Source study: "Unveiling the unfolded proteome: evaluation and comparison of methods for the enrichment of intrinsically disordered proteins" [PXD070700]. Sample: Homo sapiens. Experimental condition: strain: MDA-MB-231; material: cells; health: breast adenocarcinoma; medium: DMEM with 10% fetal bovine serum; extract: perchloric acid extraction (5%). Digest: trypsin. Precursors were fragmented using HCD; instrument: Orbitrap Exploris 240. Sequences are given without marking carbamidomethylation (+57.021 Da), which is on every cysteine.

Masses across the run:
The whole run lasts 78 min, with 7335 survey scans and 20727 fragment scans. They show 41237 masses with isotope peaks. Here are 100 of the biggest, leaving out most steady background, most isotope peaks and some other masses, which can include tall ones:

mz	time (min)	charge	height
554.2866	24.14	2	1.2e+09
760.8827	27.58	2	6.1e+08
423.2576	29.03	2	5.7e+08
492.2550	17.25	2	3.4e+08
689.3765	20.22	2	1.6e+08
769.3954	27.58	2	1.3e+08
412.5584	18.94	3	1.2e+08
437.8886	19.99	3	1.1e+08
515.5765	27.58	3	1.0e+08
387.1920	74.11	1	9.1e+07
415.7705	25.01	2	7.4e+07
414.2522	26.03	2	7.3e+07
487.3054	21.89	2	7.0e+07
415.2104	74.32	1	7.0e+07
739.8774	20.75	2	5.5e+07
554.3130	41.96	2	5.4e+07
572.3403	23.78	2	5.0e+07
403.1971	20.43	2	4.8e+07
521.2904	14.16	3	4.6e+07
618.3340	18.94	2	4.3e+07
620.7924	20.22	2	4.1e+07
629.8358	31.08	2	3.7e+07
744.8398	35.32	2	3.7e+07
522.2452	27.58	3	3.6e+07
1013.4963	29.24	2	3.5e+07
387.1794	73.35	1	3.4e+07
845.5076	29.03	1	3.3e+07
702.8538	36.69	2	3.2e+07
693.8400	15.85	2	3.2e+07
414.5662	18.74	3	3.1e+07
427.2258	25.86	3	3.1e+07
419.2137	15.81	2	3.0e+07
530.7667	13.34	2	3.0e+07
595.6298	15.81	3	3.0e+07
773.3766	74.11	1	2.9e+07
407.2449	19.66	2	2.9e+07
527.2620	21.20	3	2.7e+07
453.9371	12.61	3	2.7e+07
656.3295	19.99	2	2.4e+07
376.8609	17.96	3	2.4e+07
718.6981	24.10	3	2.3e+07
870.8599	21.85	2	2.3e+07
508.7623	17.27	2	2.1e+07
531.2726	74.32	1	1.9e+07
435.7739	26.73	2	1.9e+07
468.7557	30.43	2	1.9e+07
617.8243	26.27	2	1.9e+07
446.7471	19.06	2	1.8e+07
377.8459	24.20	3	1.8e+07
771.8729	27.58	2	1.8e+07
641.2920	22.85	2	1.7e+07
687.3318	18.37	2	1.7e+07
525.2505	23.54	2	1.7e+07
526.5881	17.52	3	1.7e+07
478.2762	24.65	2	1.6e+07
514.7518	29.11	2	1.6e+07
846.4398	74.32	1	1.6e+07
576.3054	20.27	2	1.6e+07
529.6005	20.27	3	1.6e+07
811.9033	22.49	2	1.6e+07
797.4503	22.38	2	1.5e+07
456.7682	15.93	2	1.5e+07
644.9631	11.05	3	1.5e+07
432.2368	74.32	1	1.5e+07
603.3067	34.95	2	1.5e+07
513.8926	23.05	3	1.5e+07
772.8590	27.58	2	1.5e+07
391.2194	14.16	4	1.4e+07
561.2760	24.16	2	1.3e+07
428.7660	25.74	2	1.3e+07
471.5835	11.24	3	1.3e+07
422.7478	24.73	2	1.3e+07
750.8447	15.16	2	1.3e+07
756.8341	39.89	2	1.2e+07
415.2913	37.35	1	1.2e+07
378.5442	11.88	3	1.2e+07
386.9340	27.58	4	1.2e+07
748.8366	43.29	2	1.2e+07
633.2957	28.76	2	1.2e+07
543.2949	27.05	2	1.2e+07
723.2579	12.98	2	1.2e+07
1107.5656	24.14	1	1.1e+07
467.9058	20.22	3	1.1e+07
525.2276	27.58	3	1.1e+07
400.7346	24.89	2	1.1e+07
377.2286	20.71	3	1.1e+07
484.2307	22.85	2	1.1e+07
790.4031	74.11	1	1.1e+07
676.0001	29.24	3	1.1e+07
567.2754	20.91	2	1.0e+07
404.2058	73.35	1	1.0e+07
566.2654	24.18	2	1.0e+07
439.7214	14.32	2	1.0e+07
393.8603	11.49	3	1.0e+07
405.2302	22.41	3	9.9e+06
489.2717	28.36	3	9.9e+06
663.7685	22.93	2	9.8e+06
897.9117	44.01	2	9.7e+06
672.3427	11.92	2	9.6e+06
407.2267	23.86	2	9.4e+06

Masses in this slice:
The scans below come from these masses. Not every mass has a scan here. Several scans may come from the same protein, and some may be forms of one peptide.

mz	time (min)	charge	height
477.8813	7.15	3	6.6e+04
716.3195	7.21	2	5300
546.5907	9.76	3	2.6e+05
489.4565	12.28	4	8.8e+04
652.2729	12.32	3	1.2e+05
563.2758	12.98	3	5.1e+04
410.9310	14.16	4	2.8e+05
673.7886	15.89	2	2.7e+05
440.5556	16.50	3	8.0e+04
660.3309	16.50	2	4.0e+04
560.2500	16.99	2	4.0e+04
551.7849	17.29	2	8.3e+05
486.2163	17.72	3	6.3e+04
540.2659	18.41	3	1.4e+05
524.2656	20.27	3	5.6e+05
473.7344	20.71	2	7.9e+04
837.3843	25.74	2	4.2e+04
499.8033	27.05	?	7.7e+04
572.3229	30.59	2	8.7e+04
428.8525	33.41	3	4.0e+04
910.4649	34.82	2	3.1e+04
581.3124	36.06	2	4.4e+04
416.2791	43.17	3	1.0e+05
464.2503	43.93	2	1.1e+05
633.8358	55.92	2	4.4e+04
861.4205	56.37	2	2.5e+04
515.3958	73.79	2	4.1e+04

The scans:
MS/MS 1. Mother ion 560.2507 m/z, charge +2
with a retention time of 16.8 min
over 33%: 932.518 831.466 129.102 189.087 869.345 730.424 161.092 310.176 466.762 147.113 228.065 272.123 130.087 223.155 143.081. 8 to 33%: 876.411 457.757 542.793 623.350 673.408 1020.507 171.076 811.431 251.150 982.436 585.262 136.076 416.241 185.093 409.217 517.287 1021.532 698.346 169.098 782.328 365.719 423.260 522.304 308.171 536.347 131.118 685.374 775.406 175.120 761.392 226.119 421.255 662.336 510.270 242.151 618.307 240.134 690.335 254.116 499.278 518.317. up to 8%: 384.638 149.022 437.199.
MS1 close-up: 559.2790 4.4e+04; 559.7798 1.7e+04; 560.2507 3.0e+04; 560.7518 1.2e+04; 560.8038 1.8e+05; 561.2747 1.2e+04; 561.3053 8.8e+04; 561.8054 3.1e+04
Plausible peptides:
#1 HLSSEEMMR: 90%
Fragment matches:
y1	175.120
a2	223.155
b2	251.150
y3	437.199
y6	782.328
y7	869.345
y8	982.436
Apparently also in the isolation window: STTTGHLIYK [z=2] - y1 147.113, b2 189.087, y2 310.176, y3 423.260, y4 536.347, b6 585.262, y5 673.408, b7 698.346, y6 730.424, b8 811.431, y8 932.518

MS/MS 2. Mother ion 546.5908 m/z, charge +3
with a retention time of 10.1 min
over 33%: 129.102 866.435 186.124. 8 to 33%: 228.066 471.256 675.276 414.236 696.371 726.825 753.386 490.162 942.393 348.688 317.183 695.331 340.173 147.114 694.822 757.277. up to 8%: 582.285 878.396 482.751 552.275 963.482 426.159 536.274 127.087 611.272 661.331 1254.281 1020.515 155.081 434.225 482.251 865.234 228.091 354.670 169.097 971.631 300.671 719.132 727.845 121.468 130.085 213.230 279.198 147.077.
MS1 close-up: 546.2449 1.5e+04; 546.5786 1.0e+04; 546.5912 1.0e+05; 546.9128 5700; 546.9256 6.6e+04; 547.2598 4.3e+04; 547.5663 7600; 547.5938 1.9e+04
Plausible peptides:
#1 GKP(ox)GDM(ox)GPP(ox)GPQGPP(ox)GK: 70%
Fragment matches:
internal GP-CO	127.087
y1-H2O	129.102
y1-NH3	130.085
y1	147.114
internal GP	155.081
b2-NH3	169.097
b2	186.124
y3	317.183
y7-NH3²⁺	340.173
y7²⁺	348.688
y4	414.236
y5	471.256
y10²⁺	482.251
internal P(ox)GDM(ox)G	490.162
y6-NH3	582.285
b7	675.276
y15-CH4SO²⁺	694.822
y7	696.371
y15²⁺	726.825
y8	753.386
y9	866.435
b10-CH4SO	878.396
b10	942.393
y10	963.482
y11	1020.515

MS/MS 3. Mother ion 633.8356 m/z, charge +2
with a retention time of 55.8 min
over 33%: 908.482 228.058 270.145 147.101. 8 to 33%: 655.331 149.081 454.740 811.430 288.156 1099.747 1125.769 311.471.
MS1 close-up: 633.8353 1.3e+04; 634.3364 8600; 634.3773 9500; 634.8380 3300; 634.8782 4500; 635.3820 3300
Plausible peptides:
#1 SSLAPGVWFFR: 90%
Fragment matches:
b3-H2O	270.145
b3	288.156
y7²⁺	454.740
y4	655.331
y6	811.430
y7	908.482

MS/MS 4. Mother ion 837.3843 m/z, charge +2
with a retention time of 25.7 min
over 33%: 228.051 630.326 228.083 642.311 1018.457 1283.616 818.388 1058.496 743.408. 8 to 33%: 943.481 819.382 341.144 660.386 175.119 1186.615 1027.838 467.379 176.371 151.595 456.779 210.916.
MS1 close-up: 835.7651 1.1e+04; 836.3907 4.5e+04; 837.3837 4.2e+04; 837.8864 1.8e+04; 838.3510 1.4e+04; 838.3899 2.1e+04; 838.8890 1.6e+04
Plausible peptides:
#1 STDSPGADAELPESAAR: 90%
Fragment matches:
y1	175.119
internal PGAD	341.144
y6	630.326
y13²⁺	642.311
y7	743.408
y9	943.481
y10	1058.496
y13	1283.616

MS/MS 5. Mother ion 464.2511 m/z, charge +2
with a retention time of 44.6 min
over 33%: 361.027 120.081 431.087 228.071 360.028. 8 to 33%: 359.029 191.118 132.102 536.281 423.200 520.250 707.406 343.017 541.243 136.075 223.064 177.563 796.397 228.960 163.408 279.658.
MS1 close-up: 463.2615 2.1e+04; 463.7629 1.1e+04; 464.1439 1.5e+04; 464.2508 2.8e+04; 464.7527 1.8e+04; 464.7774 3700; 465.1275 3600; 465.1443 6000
Plausible peptides:
#1 GLHDIPYL: 90%
Fragment matches:
y1	132.102
Imm-Y	136.075
b4	423.200
b5	536.281
b7	796.397

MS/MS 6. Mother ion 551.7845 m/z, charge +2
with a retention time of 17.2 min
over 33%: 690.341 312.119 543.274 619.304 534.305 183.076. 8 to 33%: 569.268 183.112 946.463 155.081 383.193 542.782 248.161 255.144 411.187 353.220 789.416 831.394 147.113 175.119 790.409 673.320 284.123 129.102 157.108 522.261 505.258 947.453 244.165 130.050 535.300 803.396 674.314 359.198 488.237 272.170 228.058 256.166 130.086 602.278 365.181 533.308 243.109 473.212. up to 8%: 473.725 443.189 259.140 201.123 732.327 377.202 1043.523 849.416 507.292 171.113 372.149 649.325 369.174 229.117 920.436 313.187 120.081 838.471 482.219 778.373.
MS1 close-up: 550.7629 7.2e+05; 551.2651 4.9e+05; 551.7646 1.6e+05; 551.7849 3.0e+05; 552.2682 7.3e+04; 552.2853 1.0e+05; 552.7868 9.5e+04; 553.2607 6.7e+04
Plausible peptides:
#1 RPAEDYVPR: 99%
Fragment matches:
y1-H2O	157.108
y1	175.119
y2-NH3	255.144
y4-NH3²⁺	259.140
y2	272.170
y4	534.305
prec-H2O²⁺	542.782
prec-NH3²⁺	543.274
b5	569.268
y5	649.325
b6	732.327
y6	778.373
b7	831.394
y7	849.416
y8	946.463

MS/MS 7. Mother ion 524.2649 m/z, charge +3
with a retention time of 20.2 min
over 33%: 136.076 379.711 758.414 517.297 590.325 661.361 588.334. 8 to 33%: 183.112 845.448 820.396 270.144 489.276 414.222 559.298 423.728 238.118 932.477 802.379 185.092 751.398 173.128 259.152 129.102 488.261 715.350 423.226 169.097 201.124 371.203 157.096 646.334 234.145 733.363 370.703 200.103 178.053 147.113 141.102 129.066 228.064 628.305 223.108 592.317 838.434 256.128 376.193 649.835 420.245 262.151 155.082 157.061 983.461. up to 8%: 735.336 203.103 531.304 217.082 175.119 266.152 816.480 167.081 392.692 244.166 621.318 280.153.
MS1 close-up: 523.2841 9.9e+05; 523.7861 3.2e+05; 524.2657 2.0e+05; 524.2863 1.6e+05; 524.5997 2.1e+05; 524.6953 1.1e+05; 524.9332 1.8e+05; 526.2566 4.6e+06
Plausible peptides:
#1 RPAYASSSYAPSVSK: 99%
Fragment matches:
y1-H2O	129.102
Imm-Y	136.076
y1	147.113
y2	234.145
internal APS-H2O	238.118
internal APS	256.128
y5²⁺	259.152
b5²⁺	280.153
y4	420.245
b4	488.261
y5	517.297
a5	531.304
b5	559.298
y6	588.334
b6	646.334
b7-H2O	715.350
b7	733.363
y7	751.398
b8-H2O	802.379
b8	820.396
y8	838.434
b9	983.461

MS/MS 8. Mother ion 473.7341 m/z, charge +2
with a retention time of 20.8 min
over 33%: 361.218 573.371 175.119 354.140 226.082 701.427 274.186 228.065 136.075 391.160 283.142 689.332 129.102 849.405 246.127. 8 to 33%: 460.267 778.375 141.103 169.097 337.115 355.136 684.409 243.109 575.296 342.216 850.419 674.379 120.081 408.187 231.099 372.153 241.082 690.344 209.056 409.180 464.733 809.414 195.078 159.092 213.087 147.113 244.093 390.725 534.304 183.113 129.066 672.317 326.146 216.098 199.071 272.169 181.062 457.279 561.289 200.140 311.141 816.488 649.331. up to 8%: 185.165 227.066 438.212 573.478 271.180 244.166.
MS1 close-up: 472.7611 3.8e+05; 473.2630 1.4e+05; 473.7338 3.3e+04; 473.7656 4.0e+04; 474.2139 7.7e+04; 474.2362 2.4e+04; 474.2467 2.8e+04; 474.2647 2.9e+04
Against scan 6, this peptide measures about 156.10 Da lighter. Shared peaks include scan 6's y1, y2, y4, y5, y6 and y7.
Plausible peptides:
#1 PAEDYVPR: 99%
Fragment matches:
Imm-Y	136.075
a2	141.103
b2	169.097
y1	175.119
y2	272.169
prec-H2O²⁺	464.733
y4	534.304
y5	649.331
y6	778.375
y7	849.405

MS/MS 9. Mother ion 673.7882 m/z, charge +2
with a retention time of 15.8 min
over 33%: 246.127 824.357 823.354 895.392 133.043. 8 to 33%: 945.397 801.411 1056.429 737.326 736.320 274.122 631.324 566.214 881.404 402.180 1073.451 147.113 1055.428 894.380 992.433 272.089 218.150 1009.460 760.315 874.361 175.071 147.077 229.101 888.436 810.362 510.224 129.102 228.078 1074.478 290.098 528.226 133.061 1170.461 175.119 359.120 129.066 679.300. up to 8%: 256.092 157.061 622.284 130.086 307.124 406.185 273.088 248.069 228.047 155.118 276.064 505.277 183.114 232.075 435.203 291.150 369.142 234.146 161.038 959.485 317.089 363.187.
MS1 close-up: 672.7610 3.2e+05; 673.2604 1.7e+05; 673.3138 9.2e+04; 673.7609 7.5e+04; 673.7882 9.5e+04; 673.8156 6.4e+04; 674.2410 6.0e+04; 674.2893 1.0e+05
Plausible peptides:
#1 CLQANSYM(ox)ESK: 99%
Fragment matches:
y1-H2O	129.102
y1-NH3	130.086
a1	133.043
y1	147.113
y2	234.146
a2	246.127
b2	274.122
y3	363.187
b3	402.180
y4	510.224
y9-H2O²⁺	528.226
y6	760.315
y7-CH4SO	810.362
y7	874.361
y8-CH4SO	881.404
y8	945.397
y9-CH4SO	1009.460
y9-NH3	1056.429
y9	1073.451
Apparently also in the isolation window: SSDCASGLCCAR [z=2] - b2 175.071, y1 175.119, b3 290.098, y3 406.185, y4 566.214, y5 679.300, y6 736.320, y7 823.354

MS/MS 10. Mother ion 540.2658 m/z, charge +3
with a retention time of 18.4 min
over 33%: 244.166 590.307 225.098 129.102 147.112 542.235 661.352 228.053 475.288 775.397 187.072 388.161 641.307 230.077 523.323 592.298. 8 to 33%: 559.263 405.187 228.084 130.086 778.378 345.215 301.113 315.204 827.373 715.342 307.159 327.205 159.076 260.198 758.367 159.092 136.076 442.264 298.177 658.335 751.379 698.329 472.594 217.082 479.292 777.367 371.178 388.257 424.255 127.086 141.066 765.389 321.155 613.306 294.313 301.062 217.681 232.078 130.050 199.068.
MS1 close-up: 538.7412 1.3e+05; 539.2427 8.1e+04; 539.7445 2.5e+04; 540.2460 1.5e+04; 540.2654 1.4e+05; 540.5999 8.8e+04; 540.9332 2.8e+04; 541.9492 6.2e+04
Plausible peptides:
#1 SHYK(carb)VGENADSQIK: 90%
Fragment matches:
y1-H2O	129.102
y1-NH3	130.086
Imm-Y	136.076
y1	147.112
internal GE-CO	159.076
internal GE	187.072
b2	225.098
y2	260.198
internal GEN	301.113
b5-NH3²⁺	321.155
b3	388.161
y3	388.257
y4	475.288
b4-NH3	542.235
b4	559.263
y5	590.307
b5-NH3	641.307
b5	658.335
y6	661.352
b6-NH3	698.329
b6	715.342
y7-NH3	758.367
y7	775.397
b7-NH3	827.373

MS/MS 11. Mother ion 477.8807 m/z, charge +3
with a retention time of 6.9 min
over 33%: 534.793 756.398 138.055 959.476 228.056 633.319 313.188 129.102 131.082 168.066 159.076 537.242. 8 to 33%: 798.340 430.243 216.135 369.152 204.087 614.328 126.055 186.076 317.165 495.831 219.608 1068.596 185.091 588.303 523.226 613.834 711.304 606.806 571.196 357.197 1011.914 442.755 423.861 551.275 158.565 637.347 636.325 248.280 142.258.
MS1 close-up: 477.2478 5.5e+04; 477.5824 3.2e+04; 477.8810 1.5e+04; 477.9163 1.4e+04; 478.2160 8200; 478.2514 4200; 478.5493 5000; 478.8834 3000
Plausible peptides:
#1 SHGSPAPSTSSTCR: 90%
Fragment matches:
b4	369.152
y4	523.226
b6	537.242
y6	711.304
y7	798.340

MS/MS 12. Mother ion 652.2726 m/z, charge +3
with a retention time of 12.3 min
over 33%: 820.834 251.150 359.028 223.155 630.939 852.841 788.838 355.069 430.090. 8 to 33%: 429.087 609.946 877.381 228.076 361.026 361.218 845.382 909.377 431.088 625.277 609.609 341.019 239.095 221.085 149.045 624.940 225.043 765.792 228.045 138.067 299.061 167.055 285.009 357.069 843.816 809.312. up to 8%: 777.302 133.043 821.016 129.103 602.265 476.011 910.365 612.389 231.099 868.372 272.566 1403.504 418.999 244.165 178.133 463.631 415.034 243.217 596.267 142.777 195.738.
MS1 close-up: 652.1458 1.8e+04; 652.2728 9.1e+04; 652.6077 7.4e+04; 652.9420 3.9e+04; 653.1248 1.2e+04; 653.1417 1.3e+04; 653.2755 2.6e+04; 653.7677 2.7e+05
Plausible peptides:
#1 HLSSEEM(ox)M(ox)RECGDVSR: 90%
Fragment matches:
Imm-C(cam)	133.043
a2	223.155
b2	251.150
y3	361.218
prec-CH4SO³⁺	630.939
y12²⁺	765.792
y13²⁺	809.312
y14-CH4SO²⁺	820.834
y14-H2O²⁺	843.816
y14²⁺	852.841
y15-CH4SO²⁺	877.381
y15²⁺	909.377

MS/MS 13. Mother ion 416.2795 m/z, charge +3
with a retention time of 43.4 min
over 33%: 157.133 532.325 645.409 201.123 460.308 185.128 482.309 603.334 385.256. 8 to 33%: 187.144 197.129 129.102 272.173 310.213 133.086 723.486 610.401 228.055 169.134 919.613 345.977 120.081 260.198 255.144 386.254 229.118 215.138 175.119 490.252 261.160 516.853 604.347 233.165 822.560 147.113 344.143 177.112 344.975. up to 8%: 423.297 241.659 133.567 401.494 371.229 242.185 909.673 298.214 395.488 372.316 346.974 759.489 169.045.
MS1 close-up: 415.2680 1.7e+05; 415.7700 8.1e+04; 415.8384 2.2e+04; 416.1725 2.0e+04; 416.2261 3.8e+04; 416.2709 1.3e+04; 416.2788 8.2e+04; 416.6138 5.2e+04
Plausible peptides:
#1 LTLPVIKPPLR: 99%
Fragment matches:
y1	175.119
a2	187.144
b2-H2O	197.129
b2	215.138
y4²⁺	241.659
b3-H2O	310.213
y3	385.256
internal LPVI	423.297
y8²⁺	460.308
y4	482.309
y9²⁺	516.853
y5	610.401
y6	723.486
y7	822.560
y8	919.613

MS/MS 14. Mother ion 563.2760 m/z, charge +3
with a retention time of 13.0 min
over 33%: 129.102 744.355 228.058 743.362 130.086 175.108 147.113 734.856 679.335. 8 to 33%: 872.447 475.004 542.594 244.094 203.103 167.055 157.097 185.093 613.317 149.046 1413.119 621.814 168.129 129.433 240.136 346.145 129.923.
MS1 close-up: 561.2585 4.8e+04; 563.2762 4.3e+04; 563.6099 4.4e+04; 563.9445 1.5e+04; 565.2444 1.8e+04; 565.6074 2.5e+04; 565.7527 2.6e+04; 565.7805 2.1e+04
Plausible peptides:
#1 TTQDQLEKPQNEEK: 90%
Fragment matches:
y1-H2O	129.102
y1-NH3	130.086
y1	147.113
a2	175.108
b2-H2O	185.093
b2	203.103
internal QD	244.094
y10²⁺	621.814
y11²⁺	679.335
y12-NH3²⁺	734.856
y12²⁺	743.362
y6	744.355
y7	872.447

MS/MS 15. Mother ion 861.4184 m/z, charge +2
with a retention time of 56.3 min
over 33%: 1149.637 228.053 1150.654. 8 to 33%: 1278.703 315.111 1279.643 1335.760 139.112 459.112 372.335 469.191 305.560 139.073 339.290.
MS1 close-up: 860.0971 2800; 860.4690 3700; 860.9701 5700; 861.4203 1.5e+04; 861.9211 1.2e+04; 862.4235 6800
Plausible peptides:
#1 GPCEEPAAISFFGALR: 60%
Fragment matches:
b3	315.111
y11	1149.637
y12	1278.703

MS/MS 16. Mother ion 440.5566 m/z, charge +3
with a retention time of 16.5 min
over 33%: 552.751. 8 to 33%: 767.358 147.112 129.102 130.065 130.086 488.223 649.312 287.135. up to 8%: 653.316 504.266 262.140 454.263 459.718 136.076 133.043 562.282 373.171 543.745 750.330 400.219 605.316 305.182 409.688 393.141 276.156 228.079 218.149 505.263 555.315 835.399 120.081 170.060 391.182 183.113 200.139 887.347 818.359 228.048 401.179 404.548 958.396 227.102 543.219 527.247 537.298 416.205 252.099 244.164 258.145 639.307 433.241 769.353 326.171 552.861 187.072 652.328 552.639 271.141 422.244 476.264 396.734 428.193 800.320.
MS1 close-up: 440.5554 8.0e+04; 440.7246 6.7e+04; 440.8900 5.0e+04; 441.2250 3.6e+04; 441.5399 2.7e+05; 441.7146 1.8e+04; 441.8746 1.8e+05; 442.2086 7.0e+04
Plausible peptides:
#1 KPEVTCTLEDK: 99%
Fragment matches:
y1-H2O	129.102
y1-NH3	130.086
Imm-C(cam)	133.043
y1	147.112
y2	262.140
y3-H2O	373.171
y3	391.182
b4	454.263
y4	504.266
b5-H2O	537.298
b5	555.315
y5	605.316

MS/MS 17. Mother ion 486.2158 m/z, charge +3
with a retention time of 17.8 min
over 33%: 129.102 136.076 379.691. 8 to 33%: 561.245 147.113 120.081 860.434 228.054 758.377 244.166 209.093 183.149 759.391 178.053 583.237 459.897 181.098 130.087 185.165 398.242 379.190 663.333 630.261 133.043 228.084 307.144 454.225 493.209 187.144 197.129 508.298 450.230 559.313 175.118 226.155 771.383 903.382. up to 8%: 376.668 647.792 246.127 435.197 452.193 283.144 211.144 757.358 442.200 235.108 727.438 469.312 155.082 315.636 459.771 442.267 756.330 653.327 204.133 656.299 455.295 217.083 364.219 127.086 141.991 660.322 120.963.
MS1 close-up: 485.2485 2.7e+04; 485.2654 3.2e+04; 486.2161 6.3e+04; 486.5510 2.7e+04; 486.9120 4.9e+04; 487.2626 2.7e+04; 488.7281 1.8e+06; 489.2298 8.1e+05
Plausible peptides:
#1 YKDFCIHGECK: 99%
Fragment matches:
Imm-F	120.081
y1-H2O	129.102
y1-NH3	130.087
Imm-C(cam)	133.043
Imm-Y	136.076
y1	147.113
y2	307.144
y5²⁺	315.636
a3	379.190
y7²⁺	452.193
y4	493.209
y9²⁺	583.237
y5	630.261
y7	903.382

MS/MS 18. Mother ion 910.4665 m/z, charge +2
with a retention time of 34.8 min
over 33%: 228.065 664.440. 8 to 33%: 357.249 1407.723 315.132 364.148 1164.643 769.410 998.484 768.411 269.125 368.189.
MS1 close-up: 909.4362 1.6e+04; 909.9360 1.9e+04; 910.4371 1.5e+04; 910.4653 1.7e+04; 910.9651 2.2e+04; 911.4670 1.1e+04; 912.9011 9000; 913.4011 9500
Plausible peptides:
#1 EGGAVGGQDGEQAPPLPIK: 60%
Fragment matches:
b4	315.132
y3	357.249
y6	664.440
y11	1164.643

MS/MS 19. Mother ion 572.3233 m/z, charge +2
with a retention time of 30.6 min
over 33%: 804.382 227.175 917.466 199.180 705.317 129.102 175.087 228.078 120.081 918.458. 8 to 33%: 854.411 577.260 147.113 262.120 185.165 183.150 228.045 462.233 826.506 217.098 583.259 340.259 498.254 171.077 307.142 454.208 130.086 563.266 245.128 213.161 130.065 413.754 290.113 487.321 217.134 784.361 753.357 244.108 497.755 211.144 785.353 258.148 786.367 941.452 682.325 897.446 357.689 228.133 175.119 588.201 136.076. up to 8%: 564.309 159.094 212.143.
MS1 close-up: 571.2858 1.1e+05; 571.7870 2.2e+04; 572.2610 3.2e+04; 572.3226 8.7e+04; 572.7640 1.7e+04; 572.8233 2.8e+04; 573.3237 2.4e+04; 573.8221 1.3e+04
Plausible peptides:
#1 LLIVQDASER: 99%
Fragment matches:
y1	175.119
a2	199.180
b2	227.175
b3	340.259
y4	462.233
y5	577.260
y6	705.317
y7-H2O	786.367
y7	804.382
y8	917.466

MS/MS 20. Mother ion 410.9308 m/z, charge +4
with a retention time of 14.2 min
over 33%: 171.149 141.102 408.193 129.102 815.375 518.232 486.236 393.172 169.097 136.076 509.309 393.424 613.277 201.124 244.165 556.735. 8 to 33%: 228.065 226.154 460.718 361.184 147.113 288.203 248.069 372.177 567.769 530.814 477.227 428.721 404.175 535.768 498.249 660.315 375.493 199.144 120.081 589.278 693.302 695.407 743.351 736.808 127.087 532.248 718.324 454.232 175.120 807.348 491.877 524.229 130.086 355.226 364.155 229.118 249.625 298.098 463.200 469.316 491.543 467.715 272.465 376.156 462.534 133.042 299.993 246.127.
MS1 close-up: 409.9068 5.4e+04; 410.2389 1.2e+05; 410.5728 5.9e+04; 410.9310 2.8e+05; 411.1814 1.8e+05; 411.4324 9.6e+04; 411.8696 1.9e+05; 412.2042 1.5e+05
Plausible peptides:
#1 APSCICHPGYHGER: 99%
Fragment matches:
Imm-C(cam)	133.042
Imm-Y	136.076
a2	141.102
b2	169.097
y1	175.120
y4²⁺	249.625
y7³⁺	272.465
y3	361.184
y13⁴⁺	393.172
y13⁴⁺ M+1	393.424
y7²⁺	408.193
y11³⁺	462.534
y8-H2O²⁺	467.715
y12³⁺	491.543
y12³⁺ M+1	491.877
y4	498.249
y9²⁺	556.735
y10²⁺	613.277
y11²⁺	693.302
y6	718.324
y12²⁺	736.808
y7	815.375

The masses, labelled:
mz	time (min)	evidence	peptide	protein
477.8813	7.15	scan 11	SHGSPAPSTSSTCR	PDE1C
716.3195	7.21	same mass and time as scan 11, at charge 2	SHGSPAPSTSSTCR	PDE1C
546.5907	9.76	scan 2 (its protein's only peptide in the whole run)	GKP(ox)GDM(ox)GPP(ox)GPQGPP(ox)GK (uncertain)	COL13A1, if the peptide is right (rests on one peptide)
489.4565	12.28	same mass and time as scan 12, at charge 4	HLSSEEM(ox)M(ox)RECGDVSR	TCEAL3 (or a close relative)
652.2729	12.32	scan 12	HLSSEEM(ox)M(ox)RECGDVSR	TCEAL3 (or a close relative)
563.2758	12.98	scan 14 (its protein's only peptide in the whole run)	TTQDQLEKPQNEEK	PKIB (rests on one peptide)
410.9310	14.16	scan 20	APSCICHPGYHGER	HBEGF
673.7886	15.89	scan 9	CLQANSYM(ox)ESK	CMC4
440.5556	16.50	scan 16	KPEVTCTLEDK	TCEAL4
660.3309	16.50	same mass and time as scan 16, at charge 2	KPEVTCTLEDK	TCEAL4
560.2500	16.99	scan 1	HLSSEEMMR	TCEAL3 (or a close relative)
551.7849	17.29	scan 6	RPAEDYVPR	TCEAL3 (or a close relative)
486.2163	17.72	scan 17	YKDFCIHGECK	HBEGF
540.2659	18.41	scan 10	SHYK(carb)VGENADSQIK	H1-0
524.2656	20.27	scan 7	RPAYASSSYAPSVSK	PDE1C
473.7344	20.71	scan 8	PAEDYVPR	TCEAL3 (or a close relative)
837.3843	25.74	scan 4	STDSPGADAELPESAAR	CRYBG1
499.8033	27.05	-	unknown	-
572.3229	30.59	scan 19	LLIVQDASER	STARD3NL
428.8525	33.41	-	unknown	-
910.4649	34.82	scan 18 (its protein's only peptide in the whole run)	EGGAVGGQDGEQAPPLPIK (uncertain)	LRP10, if the peptide is right (rests on one peptide)
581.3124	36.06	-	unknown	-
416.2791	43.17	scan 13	LTLPVIKPPLR	PDE1C
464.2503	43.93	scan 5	GLHDIPYL	TCEAL3 (or a close relative)
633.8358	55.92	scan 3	SSLAPGVWFFR	SLC37A2
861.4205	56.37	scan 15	GPCEEPAAISFFGALR (uncertain)	SLC37A2, if the peptide is right
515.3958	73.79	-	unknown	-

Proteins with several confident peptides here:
- Scans 1, 5, 6, 8 and 12: 5 peptides of Transcription elongation factor A protein-like 3 (TCEAL3, Q969E4). These scans cover residues 100-108, 133-148 and 193-200 of its 200 residues. Each could also come from a close relative.
- Scans 7, 11 and 13: 3 peptides of Dual specificity calcium/calmodulin-dependent 3',5'-cyclic nucleotide phosphodiesterase 1C (PDE1C, Q14123). These scans cover residues 636-660 and 664-678 of its 709 residues.
- Scans 17 and 20: 2 peptides of Proheparin-binding EGF-like growth factor (HBEGF, Q99075). These scans cover residues 112-122 and 129-142 of its 208 residues.